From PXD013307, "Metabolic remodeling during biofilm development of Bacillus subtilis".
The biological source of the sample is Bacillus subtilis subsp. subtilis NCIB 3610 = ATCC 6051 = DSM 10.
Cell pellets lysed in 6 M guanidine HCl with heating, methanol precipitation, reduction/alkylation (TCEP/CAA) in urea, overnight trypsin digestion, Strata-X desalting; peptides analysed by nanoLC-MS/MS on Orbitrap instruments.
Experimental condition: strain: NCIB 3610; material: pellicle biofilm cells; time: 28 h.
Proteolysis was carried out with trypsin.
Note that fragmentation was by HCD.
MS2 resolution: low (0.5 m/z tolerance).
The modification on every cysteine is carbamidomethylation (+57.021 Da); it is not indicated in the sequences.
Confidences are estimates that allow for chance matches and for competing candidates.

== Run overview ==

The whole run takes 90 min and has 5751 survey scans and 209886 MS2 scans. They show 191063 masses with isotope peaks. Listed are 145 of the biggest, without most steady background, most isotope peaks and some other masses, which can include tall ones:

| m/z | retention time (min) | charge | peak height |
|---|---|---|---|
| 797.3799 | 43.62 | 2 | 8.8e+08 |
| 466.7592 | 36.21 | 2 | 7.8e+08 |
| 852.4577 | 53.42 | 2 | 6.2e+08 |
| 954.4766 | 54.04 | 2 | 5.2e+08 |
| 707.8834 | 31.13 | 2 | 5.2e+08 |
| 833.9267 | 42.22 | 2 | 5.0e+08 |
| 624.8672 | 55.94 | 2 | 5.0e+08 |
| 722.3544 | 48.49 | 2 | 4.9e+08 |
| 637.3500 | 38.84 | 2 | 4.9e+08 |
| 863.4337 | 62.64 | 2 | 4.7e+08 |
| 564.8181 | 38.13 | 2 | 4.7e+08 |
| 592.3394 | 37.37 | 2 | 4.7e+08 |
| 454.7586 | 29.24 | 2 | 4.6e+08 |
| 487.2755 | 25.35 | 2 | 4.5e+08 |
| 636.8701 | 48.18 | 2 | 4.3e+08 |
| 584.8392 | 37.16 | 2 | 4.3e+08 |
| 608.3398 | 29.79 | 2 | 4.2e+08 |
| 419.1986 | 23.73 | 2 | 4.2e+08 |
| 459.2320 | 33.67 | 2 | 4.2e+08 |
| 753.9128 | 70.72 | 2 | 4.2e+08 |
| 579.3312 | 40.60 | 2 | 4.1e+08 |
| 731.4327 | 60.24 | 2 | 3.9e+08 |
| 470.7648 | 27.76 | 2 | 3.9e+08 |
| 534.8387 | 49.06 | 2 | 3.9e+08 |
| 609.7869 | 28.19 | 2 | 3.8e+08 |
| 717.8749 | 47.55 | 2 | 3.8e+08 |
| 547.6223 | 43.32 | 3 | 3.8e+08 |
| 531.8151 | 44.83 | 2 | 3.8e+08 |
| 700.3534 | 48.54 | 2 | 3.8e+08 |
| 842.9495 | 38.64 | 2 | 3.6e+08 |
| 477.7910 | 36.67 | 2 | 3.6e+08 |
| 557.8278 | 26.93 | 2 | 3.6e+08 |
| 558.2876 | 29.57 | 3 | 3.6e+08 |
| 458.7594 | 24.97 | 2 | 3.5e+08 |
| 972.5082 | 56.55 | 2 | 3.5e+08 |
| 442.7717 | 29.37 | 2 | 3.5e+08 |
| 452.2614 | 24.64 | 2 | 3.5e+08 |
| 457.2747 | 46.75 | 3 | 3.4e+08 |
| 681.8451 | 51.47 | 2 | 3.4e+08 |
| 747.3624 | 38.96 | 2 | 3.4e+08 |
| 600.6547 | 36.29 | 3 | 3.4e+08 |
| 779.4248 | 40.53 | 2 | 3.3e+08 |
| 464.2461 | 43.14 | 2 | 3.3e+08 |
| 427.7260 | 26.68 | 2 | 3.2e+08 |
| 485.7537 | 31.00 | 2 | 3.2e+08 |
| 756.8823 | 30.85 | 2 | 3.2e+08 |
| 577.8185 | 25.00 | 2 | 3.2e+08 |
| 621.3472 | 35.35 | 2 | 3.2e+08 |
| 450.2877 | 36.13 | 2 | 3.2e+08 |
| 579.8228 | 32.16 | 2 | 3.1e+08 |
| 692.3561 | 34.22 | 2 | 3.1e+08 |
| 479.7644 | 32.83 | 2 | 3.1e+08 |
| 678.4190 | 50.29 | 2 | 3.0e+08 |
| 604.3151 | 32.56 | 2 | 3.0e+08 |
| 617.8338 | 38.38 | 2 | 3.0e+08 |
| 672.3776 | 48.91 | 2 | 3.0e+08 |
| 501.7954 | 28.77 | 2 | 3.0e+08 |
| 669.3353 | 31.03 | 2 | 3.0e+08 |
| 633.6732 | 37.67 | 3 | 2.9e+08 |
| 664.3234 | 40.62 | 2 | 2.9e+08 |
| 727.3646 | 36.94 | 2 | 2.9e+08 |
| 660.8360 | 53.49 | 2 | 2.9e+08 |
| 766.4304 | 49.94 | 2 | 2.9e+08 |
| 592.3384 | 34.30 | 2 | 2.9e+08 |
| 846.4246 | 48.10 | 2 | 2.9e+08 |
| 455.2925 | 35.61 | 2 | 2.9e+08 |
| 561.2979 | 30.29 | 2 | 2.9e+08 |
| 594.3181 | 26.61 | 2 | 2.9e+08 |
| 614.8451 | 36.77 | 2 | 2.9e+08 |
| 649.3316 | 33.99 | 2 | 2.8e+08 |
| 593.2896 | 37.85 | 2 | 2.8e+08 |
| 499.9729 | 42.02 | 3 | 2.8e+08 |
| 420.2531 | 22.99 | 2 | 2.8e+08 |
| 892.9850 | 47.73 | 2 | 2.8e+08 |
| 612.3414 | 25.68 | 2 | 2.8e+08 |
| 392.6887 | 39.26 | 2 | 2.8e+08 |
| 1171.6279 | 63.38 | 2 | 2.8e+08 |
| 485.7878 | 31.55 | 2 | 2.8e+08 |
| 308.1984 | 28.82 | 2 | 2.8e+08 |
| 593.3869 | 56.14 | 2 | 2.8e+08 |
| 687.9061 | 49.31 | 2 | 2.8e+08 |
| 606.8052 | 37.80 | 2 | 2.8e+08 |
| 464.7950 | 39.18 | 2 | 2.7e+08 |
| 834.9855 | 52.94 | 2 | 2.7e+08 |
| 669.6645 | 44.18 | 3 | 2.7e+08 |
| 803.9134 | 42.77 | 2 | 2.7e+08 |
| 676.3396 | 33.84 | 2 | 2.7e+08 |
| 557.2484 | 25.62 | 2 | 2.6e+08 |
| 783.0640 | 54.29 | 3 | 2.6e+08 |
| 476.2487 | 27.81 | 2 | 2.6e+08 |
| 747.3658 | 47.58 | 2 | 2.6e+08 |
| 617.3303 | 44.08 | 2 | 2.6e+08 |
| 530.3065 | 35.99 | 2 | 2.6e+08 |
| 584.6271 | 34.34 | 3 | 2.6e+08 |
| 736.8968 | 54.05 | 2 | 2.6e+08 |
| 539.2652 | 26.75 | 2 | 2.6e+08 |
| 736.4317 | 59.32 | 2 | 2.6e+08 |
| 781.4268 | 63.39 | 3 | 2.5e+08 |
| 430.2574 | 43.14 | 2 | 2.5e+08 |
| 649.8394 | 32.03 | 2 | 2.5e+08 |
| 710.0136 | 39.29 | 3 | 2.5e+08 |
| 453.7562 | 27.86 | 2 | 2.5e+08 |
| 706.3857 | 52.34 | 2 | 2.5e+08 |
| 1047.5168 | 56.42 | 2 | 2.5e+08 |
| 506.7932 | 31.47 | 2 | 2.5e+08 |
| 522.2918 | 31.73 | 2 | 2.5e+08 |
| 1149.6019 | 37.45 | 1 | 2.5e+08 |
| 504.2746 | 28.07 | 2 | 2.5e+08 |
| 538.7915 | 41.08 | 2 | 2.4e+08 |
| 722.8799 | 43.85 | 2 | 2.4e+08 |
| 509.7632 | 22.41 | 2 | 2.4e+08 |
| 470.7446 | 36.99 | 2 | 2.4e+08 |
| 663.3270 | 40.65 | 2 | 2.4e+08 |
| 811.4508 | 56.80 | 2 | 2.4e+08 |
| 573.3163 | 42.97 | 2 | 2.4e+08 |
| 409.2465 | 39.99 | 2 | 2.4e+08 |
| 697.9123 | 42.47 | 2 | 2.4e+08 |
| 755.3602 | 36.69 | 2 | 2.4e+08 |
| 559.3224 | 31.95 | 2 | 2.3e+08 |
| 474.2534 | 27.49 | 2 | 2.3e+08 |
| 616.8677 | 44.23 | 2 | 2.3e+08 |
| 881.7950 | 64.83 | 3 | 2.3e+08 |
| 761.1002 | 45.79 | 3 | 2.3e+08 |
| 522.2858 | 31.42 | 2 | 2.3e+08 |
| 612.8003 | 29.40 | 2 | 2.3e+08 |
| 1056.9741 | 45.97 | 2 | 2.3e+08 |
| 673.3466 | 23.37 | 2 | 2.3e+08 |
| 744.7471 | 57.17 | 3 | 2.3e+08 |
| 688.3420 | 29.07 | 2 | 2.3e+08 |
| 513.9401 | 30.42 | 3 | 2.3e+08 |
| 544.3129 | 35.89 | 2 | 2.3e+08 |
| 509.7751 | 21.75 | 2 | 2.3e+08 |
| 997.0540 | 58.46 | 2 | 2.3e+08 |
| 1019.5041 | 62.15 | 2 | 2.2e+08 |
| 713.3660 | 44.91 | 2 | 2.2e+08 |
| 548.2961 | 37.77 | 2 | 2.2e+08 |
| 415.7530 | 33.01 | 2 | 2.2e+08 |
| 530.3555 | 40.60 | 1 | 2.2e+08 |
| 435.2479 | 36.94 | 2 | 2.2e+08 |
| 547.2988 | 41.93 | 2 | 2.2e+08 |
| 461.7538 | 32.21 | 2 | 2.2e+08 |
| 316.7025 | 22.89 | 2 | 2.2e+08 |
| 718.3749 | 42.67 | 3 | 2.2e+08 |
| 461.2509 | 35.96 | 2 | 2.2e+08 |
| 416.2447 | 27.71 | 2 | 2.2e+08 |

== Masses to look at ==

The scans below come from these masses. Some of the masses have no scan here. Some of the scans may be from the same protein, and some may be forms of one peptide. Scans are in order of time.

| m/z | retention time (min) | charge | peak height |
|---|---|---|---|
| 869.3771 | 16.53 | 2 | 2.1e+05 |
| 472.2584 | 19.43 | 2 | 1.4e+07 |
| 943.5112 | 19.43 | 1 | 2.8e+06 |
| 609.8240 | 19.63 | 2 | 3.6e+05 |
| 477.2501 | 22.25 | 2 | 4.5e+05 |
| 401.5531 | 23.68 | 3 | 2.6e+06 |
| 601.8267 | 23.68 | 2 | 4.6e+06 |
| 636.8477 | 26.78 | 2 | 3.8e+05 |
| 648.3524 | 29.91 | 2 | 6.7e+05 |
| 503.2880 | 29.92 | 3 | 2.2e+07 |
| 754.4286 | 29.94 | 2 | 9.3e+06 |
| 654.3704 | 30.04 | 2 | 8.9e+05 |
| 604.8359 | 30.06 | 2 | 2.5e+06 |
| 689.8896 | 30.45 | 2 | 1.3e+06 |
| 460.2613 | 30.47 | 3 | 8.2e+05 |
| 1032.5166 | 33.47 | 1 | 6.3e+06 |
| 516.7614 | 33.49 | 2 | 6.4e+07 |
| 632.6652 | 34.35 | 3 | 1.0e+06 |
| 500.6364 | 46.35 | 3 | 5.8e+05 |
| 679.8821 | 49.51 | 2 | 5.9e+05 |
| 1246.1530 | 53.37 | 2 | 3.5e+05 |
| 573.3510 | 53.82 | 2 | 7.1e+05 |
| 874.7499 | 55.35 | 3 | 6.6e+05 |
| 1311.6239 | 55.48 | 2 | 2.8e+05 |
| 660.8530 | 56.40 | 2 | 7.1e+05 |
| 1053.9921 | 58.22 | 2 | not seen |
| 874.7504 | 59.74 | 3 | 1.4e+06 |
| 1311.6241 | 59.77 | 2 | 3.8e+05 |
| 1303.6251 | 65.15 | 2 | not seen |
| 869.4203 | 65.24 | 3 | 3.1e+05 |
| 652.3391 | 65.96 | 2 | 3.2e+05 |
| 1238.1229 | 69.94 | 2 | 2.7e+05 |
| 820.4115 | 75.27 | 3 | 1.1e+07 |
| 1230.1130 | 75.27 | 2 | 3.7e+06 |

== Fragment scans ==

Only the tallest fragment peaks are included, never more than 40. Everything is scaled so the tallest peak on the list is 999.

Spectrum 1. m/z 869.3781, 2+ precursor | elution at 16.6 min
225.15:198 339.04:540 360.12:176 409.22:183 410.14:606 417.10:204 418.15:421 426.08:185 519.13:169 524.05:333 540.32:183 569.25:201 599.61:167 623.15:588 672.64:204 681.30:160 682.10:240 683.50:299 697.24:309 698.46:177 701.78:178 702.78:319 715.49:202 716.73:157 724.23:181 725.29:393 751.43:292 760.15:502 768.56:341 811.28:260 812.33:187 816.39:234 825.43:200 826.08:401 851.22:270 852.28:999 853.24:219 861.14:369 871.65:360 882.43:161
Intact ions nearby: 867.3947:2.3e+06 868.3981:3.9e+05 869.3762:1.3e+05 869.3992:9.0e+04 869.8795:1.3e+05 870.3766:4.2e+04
What each peak is:
826.08: y14^2+
697.24: b6
768.56: b13^2+
409.22: y4-H2O
540.32: a5
Hits: {"SSQQHEEENQNHSIA": "90%"}

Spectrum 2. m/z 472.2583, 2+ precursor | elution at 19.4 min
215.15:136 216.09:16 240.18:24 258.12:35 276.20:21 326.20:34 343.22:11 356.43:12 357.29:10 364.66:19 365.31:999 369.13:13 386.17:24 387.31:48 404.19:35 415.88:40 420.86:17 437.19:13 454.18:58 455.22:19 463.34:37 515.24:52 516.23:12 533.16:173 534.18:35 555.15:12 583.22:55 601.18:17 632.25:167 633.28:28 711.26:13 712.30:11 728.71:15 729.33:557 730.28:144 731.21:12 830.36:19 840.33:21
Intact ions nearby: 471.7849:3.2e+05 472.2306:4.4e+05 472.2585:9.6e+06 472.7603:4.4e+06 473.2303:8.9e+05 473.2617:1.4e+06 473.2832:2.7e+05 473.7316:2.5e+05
What each peak is:
276.20: y2 +EK
404.19: y3 +Q
533.16: y4 +E
632.25: y5 +V
729.33: y6 +P
365.31: y6^2+
415.88: y7^2+ +T
215.15: b2 +LT
386.17: y3-H2O
515.24: y4-H2O
463.34: precursor-H2O^2+
534.18: y4 isotope
633.28: y5 isotope
730.28: y6 isotope
Hits: {"LTPVEQEK": "99%"}

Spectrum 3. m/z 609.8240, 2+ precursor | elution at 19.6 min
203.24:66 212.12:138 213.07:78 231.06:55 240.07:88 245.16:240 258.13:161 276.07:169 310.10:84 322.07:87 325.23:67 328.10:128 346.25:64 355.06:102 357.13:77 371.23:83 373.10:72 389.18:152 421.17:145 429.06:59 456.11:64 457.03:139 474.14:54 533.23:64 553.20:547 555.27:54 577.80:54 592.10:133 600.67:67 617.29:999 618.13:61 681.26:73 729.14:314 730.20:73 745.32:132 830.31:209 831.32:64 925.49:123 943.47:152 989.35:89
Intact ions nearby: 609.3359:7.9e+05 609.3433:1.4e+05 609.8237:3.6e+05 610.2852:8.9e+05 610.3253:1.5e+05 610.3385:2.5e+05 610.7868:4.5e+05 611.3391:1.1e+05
What each peak is:
533.23: y4
729.14: y6 +PV
830.31: y7 +T
389.18: b3 +M(+15.99)KL
371.23: b3-H2O
258.13: y2-H2O or b2-H2O
276.07: y2 or b2
925.49: y8-H2O or b8-H2O
943.47: y8 or b8
600.67: precursor-H2O^2+
730.20: y6 isotope
831.32: y7 isotope
Hits: {"M(+15.99)KLTPVEQEK": "99%"}

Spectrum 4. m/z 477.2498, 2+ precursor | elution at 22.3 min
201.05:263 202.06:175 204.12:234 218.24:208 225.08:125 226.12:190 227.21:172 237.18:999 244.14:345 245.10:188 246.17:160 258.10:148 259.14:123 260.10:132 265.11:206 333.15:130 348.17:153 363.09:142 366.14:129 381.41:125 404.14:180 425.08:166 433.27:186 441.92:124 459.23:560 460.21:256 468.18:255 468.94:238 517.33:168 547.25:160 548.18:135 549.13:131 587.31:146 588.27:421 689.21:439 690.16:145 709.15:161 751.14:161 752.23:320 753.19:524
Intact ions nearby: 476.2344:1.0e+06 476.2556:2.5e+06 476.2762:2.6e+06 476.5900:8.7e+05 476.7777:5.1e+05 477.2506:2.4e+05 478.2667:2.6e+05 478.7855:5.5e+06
What each peak is:
204.12: y2 +GK
333.15: y3 +E
404.14: y4 +A
517.33: y5 +I
588.27: y6 +A
689.21: y7 +T
265.11: b2 +TY
366.14: b3 +T
348.17: b3-H2O
237.18: a2
468.18: precursor-H2O^2+
690.16: y7 isotope
Hits: {"TYTAIAEGK": "99%"}

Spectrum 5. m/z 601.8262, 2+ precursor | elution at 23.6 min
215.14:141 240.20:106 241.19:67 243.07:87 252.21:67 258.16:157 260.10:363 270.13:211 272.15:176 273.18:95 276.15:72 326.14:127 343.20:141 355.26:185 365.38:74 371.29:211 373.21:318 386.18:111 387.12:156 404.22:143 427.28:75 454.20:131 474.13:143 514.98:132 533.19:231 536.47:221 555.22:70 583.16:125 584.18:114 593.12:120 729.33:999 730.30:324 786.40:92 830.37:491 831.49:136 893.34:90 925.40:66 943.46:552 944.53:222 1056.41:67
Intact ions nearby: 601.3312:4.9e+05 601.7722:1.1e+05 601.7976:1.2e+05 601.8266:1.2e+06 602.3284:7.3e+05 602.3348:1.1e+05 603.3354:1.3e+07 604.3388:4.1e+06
Against scan 3, the neutral mass is about 16.00 Da lighter. Shared peaks include that scan's y4, y6 and y7. Shifted by that mass: scan 3's b3 to 373.21.
What each peak is:
276.15: y2 +EK
404.22: y3 +Q
533.19: y4 +E
729.33: y6 +PV
365.38: y6^2+
830.37: y7 +T
943.46: y8 +L
536.47: y9^2+ +K
260.10: b2 +MK
373.21: b3 +L
474.13: b4 +T
1056.41: b9
258.16: y2-H2O
386.18: y3-H2O
387.12: y3-NH3
925.40: y8-H2O
243.07: b2-NH3
355.26: b3-H2O
593.12: precursor-H2O^2+
730.30: y6 isotope
831.49: y7 isotope
944.53: y8 isotope
Hits: {"MKLTPVEQEK": "99%"}

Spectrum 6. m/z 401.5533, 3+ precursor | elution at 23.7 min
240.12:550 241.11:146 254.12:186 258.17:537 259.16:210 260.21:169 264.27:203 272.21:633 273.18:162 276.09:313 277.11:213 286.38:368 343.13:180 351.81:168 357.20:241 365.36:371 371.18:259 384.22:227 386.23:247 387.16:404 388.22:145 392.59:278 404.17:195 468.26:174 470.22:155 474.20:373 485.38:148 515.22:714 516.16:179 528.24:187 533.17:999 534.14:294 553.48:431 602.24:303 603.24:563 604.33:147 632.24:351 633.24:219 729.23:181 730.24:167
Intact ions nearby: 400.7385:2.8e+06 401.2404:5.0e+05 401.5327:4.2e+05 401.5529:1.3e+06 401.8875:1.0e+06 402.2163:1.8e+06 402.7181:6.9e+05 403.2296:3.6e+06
Same neutral mass as scan 5, in a different charge state and at about the same time. Shared peaks include scan 5's b4, y2, y3, y4, y6 and y6^2+.
What each peak is:
276.09: y2 +EK
404.17: y3 +Q
533.17: y4 +E
632.24: y5 +V
729.23: y6 +P
365.36: y6^2+
474.20: b4
286.38: b5^2+ +P
534.14: y4 isotope
Hits: {"MKLTPVEQEK": "99%"}

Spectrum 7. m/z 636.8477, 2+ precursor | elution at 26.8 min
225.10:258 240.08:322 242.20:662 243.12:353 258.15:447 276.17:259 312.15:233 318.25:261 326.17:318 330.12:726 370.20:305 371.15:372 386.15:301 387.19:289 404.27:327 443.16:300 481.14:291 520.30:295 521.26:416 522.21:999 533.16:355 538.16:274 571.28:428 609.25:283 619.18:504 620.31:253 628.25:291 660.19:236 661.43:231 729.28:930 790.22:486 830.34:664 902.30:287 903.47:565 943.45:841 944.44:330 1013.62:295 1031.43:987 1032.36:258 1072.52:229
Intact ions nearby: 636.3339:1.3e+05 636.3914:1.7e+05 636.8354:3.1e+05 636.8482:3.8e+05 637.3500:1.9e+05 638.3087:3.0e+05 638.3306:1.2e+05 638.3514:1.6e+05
Relative to scan 6, this peptide measures about 70.04 Da heavier. The peaks in common include that scan's y2, y3, y4 and y6.
What each peak is:
276.17: y2 +EK
404.27: y3 +Q
533.16: y4 +E
729.28: y6 +PV
830.34: y7 +T
943.45: y8 +L
571.28: y9^2+ +K(+70.04)
330.12: b2 +MK(+70.04)
443.16: b3 +L
312.15: b2-H2O
944.44: y8 isotope
Hits: {"MK(+70.04)LTPVEQEK": "90%"}

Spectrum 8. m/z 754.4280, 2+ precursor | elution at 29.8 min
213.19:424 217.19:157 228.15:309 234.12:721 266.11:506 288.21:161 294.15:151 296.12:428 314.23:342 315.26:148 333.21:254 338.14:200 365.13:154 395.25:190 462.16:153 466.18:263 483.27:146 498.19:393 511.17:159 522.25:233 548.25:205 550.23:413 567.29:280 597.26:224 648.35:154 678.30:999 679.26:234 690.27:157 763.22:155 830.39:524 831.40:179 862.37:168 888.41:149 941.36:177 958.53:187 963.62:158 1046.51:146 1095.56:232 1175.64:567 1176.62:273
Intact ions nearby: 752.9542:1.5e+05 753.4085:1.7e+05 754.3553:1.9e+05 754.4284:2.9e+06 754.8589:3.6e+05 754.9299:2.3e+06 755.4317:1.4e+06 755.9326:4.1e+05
What each peak is:
234.12: y2 +KS
333.21: y3 +V
462.16: y4 +E
830.39: y8
958.53: y9 +Q
1095.56: y10 +H
548.25: y10^2+
648.35: y12^2+ +TV
213.19: b2 +LV
314.23: b3 +T
550.23: b5 +VH
678.30: b6 +Q
888.41: b8 +PI
1046.51: b10 +SA
1175.64: b11 +E
217.19: y2-NH3
296.12: b3-H2O
395.25: b4-H2O
522.25: a5
679.26: b6 isotope
831.40: y8 isotope
Hits: {"LVTVHQPISAEVKS": "99%"}

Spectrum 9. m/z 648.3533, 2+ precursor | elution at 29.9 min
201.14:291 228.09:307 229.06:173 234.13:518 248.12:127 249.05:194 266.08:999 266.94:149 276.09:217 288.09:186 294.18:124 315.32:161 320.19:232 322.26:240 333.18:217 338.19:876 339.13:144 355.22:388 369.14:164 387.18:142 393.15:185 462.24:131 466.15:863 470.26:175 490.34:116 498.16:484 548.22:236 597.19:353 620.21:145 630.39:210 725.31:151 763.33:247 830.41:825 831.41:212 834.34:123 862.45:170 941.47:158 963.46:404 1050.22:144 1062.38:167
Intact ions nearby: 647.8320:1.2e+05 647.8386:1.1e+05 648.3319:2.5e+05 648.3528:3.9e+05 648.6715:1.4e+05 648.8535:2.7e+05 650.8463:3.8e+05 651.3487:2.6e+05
Relative to scan 8, this peptide measures about 212.15 Da lighter. The two peak together, so the shorter may have broken off the longer in the ion source. The peaks in common include that scan's y2, y3, y4, y8 and y10^2+. Shifted by that mass: that scan's b5 to 338.19 (b3 here), b6 to 466.15 (b4 here), b10 to 834.34 (b8 here), b11 to 963.46 (b9 here).
What each peak is:
234.13: y2 +KS
333.18: y3 +V
462.24: y4 +E
620.21: y6 +SA
830.41: y8 +PI
548.22: y10^2+ +HQ
201.14: b2 +TV
338.19: b3 +H
466.15: b4 +Q
763.33: b7 +PIS
834.34: b8 +A
963.46: b9 +E
941.47: y9-NH3
320.19: b3-H2O
831.41: y8 isotope
Hits: {"TVHQPISAEVKS": "99%"}

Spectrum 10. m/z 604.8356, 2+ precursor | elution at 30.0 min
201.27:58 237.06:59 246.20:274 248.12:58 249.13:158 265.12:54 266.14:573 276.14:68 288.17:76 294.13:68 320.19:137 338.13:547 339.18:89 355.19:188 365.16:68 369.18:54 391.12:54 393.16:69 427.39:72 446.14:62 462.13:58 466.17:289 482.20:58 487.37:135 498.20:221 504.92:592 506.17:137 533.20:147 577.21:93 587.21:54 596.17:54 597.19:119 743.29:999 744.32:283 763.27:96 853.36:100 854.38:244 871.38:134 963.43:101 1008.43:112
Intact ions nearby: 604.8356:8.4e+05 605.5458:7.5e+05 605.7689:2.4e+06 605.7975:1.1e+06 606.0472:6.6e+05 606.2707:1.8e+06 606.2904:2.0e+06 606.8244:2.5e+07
Against scan 9, the neutral mass is about 87.04 Da lighter. Recurring here: that scan's b3, b4, b7 and b9. Moved by the same mass, divided by the ion's charge: that scan's y3 to 246.20 (y2 here), y6 to 533.20 (y5 here), y8 to 743.29 (y7 here), y10^2+ to 504.92 (y9^2+ here).
What each peak is:
246.20: y2 +VK
446.14: y4 +AE
533.20: y5 +S
743.29: y7 +PI
871.38: y8 +Q
1008.43: y9 +H
504.92: y9^2+
338.13: b3 +TVH
466.17: b4 +Q
763.27: b7 +PIS
963.43: b9 +AE
482.20: b9^2+
853.36: y8-H2O
854.38: y8-NH3
320.19: b3-H2O
744.32: y7 isotope
Hits: {"TVHQPISAEVK": "99%"}

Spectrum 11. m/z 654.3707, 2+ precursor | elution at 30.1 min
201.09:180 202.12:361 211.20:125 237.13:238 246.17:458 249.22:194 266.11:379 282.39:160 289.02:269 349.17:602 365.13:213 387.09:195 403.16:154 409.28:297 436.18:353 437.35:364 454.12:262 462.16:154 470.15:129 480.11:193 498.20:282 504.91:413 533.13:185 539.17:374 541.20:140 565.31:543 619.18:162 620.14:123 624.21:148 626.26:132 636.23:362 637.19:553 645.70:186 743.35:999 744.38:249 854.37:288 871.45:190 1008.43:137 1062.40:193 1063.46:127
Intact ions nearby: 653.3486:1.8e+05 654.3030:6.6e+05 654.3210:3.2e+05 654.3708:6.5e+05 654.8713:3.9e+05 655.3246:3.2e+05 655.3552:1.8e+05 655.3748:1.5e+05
Against scan 10, the neutral mass is about 99.07 Da heavier. The two peak together, so the shorter may have broken off the longer in the ion source. The peaks in common include scan 10's y2, y5, y7, y8, y9 and y9^2+. Shifted by that mass: that scan's b3 to 437.35 (b4 here), b4 to 565.31 (b5 here), b9 to 1062.40 (b10 here).
What each peak is:
246.17: y2 +VK
533.13: y5 +SAE
743.35: y7 +PI
871.45: y8 +Q
436.18: y8^2+
1008.43: y9 +H
504.91: y9^2+
201.09: b2 +VT
437.35: b4 +VH
565.31: b5 +Q
1062.40: b10
854.37: y8-NH3
409.28: a4
744.38: y7 isotope
1063.46: b10 isotope
Hits: {"VTVHQPISAEVK": "99%"}

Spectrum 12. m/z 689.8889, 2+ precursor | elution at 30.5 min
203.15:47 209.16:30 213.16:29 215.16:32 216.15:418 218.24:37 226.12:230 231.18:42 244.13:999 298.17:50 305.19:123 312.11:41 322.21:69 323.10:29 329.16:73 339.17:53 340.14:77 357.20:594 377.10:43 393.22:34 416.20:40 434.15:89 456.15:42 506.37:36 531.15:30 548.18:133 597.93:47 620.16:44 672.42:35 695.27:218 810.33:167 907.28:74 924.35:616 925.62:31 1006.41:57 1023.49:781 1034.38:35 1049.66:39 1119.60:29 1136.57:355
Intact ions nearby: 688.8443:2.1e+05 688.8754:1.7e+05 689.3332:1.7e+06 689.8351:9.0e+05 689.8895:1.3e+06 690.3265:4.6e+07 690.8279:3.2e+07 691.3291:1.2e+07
What each peak is:
597.93: y10^2+
322.21: b3 +LAH
393.22: b4 +A
506.37: b5 +I
305.19: b3-NH3
Hits: {"LAHAILDQQLEK": "90%"}

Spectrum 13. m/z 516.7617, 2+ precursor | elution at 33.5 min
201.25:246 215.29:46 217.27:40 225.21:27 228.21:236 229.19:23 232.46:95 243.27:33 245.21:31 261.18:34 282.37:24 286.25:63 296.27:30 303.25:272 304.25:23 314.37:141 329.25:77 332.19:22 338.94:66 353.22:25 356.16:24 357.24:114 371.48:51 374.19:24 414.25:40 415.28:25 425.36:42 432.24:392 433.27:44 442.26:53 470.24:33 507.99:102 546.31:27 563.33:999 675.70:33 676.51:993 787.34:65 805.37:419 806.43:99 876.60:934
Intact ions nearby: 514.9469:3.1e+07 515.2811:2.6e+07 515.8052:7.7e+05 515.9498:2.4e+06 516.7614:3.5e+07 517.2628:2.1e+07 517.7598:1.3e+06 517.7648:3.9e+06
What each peak is:
303.25: y3 +AGR
432.24: y4 +E
563.33: y5 +M
282.37: y5^2+
676.51: y6 +L
338.94: y6^2+
805.37: y7 +E
876.60: y8 +A
228.21: b3 +GVA
357.24: b4 +E
470.24: b5 +L
286.25: y3-NH3
414.25: y4-H2O
546.31: y5-NH3
329.25: a4
507.99: precursor-H2O^2+
433.27: y4 isotope
806.43: y7 isotope
Hits: {"GVAELMEAGR": "99%"}

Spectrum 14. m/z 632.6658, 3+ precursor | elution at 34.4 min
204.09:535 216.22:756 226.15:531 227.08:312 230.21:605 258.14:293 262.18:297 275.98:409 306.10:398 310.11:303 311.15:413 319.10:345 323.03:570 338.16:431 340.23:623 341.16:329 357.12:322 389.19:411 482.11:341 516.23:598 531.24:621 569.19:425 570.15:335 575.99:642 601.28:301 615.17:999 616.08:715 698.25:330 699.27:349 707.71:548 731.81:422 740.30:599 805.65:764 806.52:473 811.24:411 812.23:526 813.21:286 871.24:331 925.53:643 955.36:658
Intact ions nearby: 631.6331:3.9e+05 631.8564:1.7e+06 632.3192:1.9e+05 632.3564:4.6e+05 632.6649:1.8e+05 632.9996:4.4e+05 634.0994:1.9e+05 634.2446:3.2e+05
What each peak is:
516.23: y4
740.30: y6 +SH
871.24: y7 +M
707.71: y11^2+
805.65: y13^2+ +PV
Hits: {"ASKPVIQDWMSHQQIK": "90%"}

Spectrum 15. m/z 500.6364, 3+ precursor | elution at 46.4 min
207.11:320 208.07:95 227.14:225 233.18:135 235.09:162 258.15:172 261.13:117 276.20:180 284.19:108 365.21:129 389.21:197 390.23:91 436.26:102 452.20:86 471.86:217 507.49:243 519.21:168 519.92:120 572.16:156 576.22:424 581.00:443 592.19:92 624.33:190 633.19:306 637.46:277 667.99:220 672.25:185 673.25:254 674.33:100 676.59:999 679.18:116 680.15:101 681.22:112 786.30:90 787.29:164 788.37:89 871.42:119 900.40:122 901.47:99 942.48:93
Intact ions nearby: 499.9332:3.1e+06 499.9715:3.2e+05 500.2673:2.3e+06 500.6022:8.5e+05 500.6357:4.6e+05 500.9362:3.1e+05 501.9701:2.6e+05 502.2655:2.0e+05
What each peak is: none
Hits: not identified

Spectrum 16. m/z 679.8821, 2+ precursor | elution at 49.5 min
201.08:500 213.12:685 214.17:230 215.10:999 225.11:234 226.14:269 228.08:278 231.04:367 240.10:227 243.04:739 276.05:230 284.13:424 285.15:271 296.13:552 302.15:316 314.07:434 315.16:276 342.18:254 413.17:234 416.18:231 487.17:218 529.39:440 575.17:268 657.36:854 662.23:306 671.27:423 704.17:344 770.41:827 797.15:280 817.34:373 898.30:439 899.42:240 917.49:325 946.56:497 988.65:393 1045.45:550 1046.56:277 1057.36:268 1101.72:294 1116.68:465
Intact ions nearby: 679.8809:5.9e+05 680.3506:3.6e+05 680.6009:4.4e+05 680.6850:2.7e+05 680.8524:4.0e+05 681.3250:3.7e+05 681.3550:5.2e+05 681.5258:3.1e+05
What each peak is:
575.17: y5
704.17: y6 +E
817.34: y7 +L
946.56: y8 +E
1045.45: y9 +V
201.08: b2 +LS
314.07: b3 +L
413.17: b4 +V
296.13: b3-H2O
671.27: precursor-H2O^2+
1046.56: y9 isotope
Hits: {"LSLVELELETGR": "99%"}

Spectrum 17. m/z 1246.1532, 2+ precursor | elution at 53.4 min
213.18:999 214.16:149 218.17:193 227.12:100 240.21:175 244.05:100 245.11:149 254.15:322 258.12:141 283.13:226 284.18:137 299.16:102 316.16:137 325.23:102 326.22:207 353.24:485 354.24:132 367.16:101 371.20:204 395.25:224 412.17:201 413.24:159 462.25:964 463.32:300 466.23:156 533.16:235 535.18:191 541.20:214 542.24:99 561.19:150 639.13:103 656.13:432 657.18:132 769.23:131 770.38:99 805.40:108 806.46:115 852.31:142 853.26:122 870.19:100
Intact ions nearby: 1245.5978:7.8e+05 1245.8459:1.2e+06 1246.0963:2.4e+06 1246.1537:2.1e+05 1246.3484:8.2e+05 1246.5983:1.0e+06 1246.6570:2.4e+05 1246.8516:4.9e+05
What each peak is:
561.19: y5
805.40: y7 +PF
299.16: b3 +VQA
535.18: b5 +VH
Hits: {"VQAVHPITDELIVAEAPFPADMK": "55%"}

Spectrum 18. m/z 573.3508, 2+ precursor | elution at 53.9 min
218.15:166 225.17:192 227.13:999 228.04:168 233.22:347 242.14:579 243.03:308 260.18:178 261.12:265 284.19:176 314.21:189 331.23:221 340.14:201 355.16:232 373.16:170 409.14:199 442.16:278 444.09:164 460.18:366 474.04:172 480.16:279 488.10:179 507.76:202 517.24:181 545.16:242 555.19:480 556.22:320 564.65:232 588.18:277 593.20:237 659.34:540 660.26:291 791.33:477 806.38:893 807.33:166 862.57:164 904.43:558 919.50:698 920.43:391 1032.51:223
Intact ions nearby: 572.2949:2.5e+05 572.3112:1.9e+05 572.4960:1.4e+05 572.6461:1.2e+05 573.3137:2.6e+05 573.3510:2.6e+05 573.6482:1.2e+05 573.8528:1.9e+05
What each peak is:
218.15: y2 +AK
331.23: y3 +L
460.18: y4 +E
517.24: y5 +G
588.18: y6 +A
659.34: y7 +A
806.38: y8 +F
919.50: y9 +I
1032.51: y10 +L
227.13: b2 +LL
340.14: b3 +I
314.21: y3-NH3
442.16: y4-H2O
507.76: y10-H2O^2+
660.26: y7 isotope
807.33: y8 isotope
920.43: y9 isotope
Hits: {"LLIFAAGELAK": "99%"}

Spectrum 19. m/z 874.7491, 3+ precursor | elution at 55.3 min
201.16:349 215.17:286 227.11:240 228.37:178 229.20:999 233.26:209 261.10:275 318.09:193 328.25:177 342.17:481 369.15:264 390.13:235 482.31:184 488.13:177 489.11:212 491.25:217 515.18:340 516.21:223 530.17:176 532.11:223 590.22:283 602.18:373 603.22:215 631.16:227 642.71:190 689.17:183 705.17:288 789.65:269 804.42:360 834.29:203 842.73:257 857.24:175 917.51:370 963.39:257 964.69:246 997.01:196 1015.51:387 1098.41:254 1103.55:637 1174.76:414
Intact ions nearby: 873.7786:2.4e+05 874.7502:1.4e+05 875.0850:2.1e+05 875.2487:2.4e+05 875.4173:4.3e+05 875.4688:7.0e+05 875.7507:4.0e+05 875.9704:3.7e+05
What each peak is:
515.18: y5
834.29: y8 +ATF
963.39: y9 +E
482.31: y9^2+
215.17: b2 +DV
532.11: b5 +MEG
631.16: b6 +V
857.24: b8 +PE
318.09: a3
Hits: {"DVMEGVPEM(+15.99)LDSIQVEATFPDGVK": "85%", "DVM(+15.99)EGVPEMLDSIQVEATFPDGVK": "5%"}
These differ only in where the modification sits.

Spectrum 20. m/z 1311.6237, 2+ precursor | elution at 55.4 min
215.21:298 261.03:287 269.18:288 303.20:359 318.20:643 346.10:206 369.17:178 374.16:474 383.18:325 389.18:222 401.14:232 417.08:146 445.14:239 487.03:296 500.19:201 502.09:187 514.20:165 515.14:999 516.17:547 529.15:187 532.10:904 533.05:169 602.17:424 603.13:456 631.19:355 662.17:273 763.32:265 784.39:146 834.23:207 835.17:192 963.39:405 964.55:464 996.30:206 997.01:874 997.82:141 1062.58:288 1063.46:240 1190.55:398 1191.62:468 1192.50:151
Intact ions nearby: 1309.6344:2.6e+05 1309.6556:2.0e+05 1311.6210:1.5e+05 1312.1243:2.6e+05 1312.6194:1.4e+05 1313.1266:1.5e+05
Same neutral mass as scan 19, at another charge and at about the same time. Shared peaks include that scan's b2, b5, b6, y5, y8 and y9.
What each peak is:
303.20: y3 +GVK
515.14: y5 +PD
662.17: y6 +F
763.32: y7 +T
834.23: y8 +A
963.39: y9 +E
1062.58: y10 +V
1190.55: y11 +Q
996.30: y18^2+
215.21: b2 +DV
346.10: b3 +M
532.10: b5 +EG
631.19: b6 +V
401.14: y4-NH3
514.20: b5-H2O
318.20: a3
603.13: a6
533.05: b5 isotope
1063.46: y10 isotope
Hits: {"DVMEGVPEM(+15.99)LDSIQVEATFPDGVK": "99%"}

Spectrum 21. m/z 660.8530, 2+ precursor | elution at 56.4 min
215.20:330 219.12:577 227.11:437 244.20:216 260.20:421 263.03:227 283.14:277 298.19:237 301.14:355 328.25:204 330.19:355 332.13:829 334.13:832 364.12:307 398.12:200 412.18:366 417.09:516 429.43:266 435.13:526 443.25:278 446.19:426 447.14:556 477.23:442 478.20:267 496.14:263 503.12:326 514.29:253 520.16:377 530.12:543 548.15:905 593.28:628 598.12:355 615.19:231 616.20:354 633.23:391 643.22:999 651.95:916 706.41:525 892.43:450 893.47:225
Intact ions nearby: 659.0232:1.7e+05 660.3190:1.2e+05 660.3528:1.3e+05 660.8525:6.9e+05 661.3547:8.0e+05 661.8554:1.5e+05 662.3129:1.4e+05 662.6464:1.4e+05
What each peak is:
260.20: y2 +LK
446.19: y4 +SV
593.28: y5 +F
706.41: y6 +L
892.43: y7 +W
244.20: b2 +QD
301.14: b3 +G
615.19: b5 +QW
227.11: b2-NH3
283.14: b3-H2O
412.18: b4-NH3
651.95: precursor-H2O^2+
893.47: y7 isotope
Hits: {"QDGQWLFSVLK": "99%"}

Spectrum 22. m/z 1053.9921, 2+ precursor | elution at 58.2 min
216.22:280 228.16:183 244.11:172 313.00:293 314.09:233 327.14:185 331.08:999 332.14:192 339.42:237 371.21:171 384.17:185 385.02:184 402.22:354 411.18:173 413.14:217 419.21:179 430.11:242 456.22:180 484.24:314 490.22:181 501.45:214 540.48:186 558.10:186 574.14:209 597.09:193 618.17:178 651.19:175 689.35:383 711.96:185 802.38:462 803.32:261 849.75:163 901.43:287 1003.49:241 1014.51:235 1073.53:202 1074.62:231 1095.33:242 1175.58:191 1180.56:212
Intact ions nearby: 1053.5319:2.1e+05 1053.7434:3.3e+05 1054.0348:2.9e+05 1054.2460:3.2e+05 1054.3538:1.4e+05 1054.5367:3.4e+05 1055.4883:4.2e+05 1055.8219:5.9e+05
What each peak is: none
Hits: no confident match

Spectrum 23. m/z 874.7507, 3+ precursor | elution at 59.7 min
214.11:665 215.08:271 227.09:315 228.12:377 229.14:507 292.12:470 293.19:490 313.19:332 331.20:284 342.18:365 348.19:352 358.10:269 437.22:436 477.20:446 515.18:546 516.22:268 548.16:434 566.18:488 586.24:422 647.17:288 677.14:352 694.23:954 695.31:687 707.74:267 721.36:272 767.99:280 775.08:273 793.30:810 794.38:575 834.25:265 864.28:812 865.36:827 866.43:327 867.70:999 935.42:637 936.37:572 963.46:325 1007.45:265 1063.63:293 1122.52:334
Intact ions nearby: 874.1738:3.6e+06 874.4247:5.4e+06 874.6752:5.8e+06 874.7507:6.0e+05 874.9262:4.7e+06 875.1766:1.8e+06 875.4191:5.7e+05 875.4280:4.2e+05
Same neutral mass as scan 20, at another charge, but 4 min later. A modification may sit on another residue here, which would move the fragments between the two sites. Recurring here: that scan's y5, y8 and y9.
What each peak is:
515.18: y5
834.25: y8 +ATF
963.46: y9 +E
548.16: b5
647.17: b6 +V
228.12: y2-H2O
707.74: b13-H2O^2+
Hits: {"DVM(+15.99)EGVPEMLDSIQVEATFPDGVK": "90%"}

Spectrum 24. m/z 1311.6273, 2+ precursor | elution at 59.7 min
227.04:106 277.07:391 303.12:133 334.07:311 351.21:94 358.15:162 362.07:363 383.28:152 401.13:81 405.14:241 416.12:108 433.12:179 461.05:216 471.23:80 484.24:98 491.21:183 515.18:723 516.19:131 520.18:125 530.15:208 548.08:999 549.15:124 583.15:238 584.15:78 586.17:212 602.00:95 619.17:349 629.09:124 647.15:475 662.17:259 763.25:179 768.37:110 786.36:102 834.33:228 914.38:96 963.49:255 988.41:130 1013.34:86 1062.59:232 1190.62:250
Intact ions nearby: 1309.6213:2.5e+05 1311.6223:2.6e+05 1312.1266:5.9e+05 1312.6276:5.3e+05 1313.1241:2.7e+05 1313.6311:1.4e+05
Same precursor as scan 20, but 4 min later. A modification may sit on another residue here, which would move the fragments between the two sites. Shared peaks include that scan's y3, y5, y6, y7, y8, y9, y10 and y11.
What each peak is:
303.12: y3 +GVK
515.18: y5 +PD
662.17: y6 +F
763.25: y7 +T
834.33: y8 +A
963.49: y9 +E
1062.59: y10 +V
1190.62: y11 +Q
988.41: y18^2+
362.07: b3 +DVM(+15.99)
491.21: b4 +E
548.08: b5 +G
647.15: b6 +V
401.13: y4-NH3
530.15: b5-H2O
629.09: b6-H2O
334.07: a3
520.18: a5
619.17: a6
516.19: y5 isotope
549.15: b5 isotope
Hits: {"DVM(+15.99)EGVPEMLDSIQVEATFPDGVK": "99%"}

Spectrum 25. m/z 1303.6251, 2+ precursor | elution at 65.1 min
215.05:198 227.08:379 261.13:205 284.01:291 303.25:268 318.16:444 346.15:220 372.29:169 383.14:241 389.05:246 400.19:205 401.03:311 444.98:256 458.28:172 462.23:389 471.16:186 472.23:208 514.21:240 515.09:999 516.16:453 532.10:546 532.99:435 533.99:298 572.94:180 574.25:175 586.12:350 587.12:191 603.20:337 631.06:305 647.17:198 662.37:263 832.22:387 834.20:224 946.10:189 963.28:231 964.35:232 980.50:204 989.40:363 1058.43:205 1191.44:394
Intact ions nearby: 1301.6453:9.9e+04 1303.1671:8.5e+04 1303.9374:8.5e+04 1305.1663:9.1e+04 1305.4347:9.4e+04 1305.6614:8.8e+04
Compared with scan 19, the neutral mass is about 15.99 Da lighter. The peaks in common include that scan's b2, b5, b6, y5, y8 and y9.
What each peak is:
303.25: y3 +GVK
515.09: y5 +PD
662.37: y6 +F
834.20: y8 +AT
963.28: y9 +E
215.05: b2 +DV
346.15: b3 +M
532.10: b5 +EG
631.06: b6 +V
400.19: y4-H2O
514.21: b5-H2O
318.16: a3
603.20: a6
516.16: y5 isotope
Hits: {"DVMEGVPEMLDSIQVEATFPDGVK": "90%"}

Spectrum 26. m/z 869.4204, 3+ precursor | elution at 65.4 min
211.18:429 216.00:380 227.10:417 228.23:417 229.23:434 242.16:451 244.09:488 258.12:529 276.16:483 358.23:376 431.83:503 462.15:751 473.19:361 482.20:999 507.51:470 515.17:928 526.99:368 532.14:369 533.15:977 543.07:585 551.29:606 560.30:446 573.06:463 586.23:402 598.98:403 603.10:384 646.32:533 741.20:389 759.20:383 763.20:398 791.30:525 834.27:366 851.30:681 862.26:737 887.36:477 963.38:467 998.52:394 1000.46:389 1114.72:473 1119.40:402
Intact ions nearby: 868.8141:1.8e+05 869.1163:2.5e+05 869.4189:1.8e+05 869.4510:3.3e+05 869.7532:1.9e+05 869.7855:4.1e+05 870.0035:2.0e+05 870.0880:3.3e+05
The same neutral mass as scan 25, in a different charge state and at about the same time. Recurring here: scan 25's b5, y5, y8 and y9.
What each peak is:
515.17: y5
763.20: y7 +TF
834.27: y8 +A
963.38: y9 +E
532.14: b5
887.36: b16^2+
Hits: {"DVMEGVPEMLDSIQVEATFPDGVK": "60%"}

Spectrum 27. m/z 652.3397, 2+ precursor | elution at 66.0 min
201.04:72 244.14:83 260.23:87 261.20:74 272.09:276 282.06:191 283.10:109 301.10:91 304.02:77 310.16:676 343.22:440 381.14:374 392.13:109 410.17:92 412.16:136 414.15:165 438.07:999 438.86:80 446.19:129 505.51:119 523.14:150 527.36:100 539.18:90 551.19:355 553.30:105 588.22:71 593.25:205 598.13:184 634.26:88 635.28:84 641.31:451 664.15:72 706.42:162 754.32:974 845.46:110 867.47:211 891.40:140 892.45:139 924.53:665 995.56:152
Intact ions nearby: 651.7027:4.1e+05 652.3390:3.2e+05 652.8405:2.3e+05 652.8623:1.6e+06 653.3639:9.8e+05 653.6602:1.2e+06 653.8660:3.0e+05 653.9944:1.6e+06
Compared with scan 21, this peptide measures about 17.03 Da lighter. Recurring here: scan 21's y2, y4, y5, y6 and y7. Moved by the same mass: that scan's b5 to 598.13.
What each peak is:
260.23: y2 +LK
446.19: y4 +SV
593.25: y5 +F
706.42: y6 +L
892.45: y7 +W
539.18: y9^2+ +GQ
412.16: b4
598.13: b5 +W
Hits: {"(-17.03)-QDGQWLFSVLK": "99%"}

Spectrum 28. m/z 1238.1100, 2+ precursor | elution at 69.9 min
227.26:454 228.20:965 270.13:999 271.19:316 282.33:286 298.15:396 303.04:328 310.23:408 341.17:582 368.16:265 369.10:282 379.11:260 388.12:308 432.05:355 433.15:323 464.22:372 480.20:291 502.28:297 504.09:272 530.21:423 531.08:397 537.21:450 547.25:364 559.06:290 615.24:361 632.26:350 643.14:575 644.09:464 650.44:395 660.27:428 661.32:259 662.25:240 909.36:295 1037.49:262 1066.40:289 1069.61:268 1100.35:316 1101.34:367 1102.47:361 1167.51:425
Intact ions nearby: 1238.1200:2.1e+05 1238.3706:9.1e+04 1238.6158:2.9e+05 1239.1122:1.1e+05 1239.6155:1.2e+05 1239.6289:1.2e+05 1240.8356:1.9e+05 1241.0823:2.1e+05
What each peak is:
303.04: y3 +GAR
432.05: y4 +E
1100.35: y9
270.13: b3 +GVL
660.27: b6 +LNY
480.20: b5-NH3
632.26: a6
Hits: {"GVLLNYPEAAAYITCFIM(+15.99)EGAR": "60%"}

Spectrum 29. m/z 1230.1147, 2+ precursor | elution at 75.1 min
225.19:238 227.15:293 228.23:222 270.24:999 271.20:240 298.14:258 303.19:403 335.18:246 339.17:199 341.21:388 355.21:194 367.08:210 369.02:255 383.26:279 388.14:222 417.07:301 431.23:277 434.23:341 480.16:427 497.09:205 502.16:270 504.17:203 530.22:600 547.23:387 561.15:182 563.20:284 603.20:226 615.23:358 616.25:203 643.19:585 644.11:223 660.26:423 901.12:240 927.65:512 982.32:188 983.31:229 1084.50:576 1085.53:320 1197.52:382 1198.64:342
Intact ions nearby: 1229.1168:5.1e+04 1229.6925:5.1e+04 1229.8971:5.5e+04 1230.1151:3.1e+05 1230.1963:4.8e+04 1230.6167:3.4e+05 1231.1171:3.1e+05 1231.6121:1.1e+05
What each peak is:
303.19: y3 +GAR
563.20: y5 +ME
983.31: y8 +CFI
1084.50: y9 +T
1197.52: y10 +I
982.32: y17^2+
270.24: b3 +GVL
383.26: b4 +L
497.09: b5 +N
660.26: b6 +Y
480.16: b5-NH3
355.21: a4
1085.53: y9 isotope
1198.64: y10 isotope
Hits: {"GVLLNYPEAAAYITCFIMEGAR": "90%"}

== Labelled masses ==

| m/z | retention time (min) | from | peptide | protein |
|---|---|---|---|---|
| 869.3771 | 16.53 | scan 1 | SSQQHEEENQNHSIA | yhaL |
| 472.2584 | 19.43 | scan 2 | LTPVEQEK | ureA |
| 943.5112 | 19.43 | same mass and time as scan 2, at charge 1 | LTPVEQEK | ureA |
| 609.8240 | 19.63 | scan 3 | M(+15.99)KLTPVEQEK | ureA |
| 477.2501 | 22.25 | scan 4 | TYTAIAEGK | yhcT |
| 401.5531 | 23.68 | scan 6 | MKLTPVEQEK | ureA |
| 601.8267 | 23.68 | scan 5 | MKLTPVEQEK | ureA |
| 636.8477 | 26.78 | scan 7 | MK(+70.04)LTPVEQEK | ureA |
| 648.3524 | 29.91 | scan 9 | TVHQPISAEVKS | ureA |
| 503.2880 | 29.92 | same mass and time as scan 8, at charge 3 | LVTVHQPISAEVKS | ureA |
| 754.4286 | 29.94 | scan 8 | LVTVHQPISAEVKS | ureA |
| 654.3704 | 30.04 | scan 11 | VTVHQPISAEVK | ureA |
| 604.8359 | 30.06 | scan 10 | TVHQPISAEVK | ureA |
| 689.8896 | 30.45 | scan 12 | LAHAILDQQLEK | yhcT |
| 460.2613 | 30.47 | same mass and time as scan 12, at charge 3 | LAHAILDQQLEK | yhcT |
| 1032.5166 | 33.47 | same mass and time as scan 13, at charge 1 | GVAELMEAGR | ureA |
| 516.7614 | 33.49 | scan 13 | GVAELMEAGR | ureA |
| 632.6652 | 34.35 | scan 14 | ASKPVIQDWMSHQQIK | yhcT |
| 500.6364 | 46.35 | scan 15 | unknown | - |
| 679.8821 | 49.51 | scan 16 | LSLVELELETGR | yhcT |
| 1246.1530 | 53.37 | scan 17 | VQAVHPITDELIVAEAPFPADMK (uncertain) | yhcT, if the peptide is right |
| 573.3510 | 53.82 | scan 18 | LLIFAAGELAK | ureA |
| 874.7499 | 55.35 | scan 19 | DVMEGVPEM(+15.99)LDSIQVEATFPDGVK (site uncertain) | ureA |
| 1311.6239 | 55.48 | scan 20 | DVMEGVPEM(+15.99)LDSIQVEATFPDGVK | ureA |
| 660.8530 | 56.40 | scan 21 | QDGQWLFSVLK | yhcT |
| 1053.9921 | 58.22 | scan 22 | unknown | - |
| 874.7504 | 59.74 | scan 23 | DVM(+15.99)EGVPEMLDSIQVEATFPDGVK | ureA |
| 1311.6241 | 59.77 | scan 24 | DVM(+15.99)EGVPEMLDSIQVEATFPDGVK | ureA |
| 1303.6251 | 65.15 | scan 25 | DVMEGVPEMLDSIQVEATFPDGVK | ureA |
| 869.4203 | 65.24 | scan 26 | DVMEGVPEMLDSIQVEATFPDGVK (uncertain) | ureA, if the peptide is right |
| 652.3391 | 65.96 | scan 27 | (-17.03)-QDGQWLFSVLK | yhcT |
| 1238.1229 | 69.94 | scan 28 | GVLLNYPEAAAYITCFIM(+15.99)EGAR (uncertain) | ureA, if the peptide is right |
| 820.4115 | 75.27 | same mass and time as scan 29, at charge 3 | GVLLNYPEAAAYITCFIMEGAR | ureA |
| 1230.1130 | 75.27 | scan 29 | GVLLNYPEAAAYITCFIMEGAR | ureA |

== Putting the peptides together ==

- Scans 2, 3, 5, 6, 7, 8, 9, 10, 11, 13, 18, 19, 20, 23, 24, 25 and 29: 10 peptides of Urease subunit gamma (ureA, P75030). These scans cover residues 1-21, 27-48, 52-61 and 68-105 of its 105 residues. Scans 26 and 28 may belong here too.
- Scans 4, 12, 14, 16, 21 and 27: 5 peptides of Uncharacterized RNA pseudouridine synthase YhcT (yhcT, P54604). These scans cover residues 16-26, 31-46, 152-163, 169-177 and 223-234 of its 302 residues. Scan 17 may belong here too.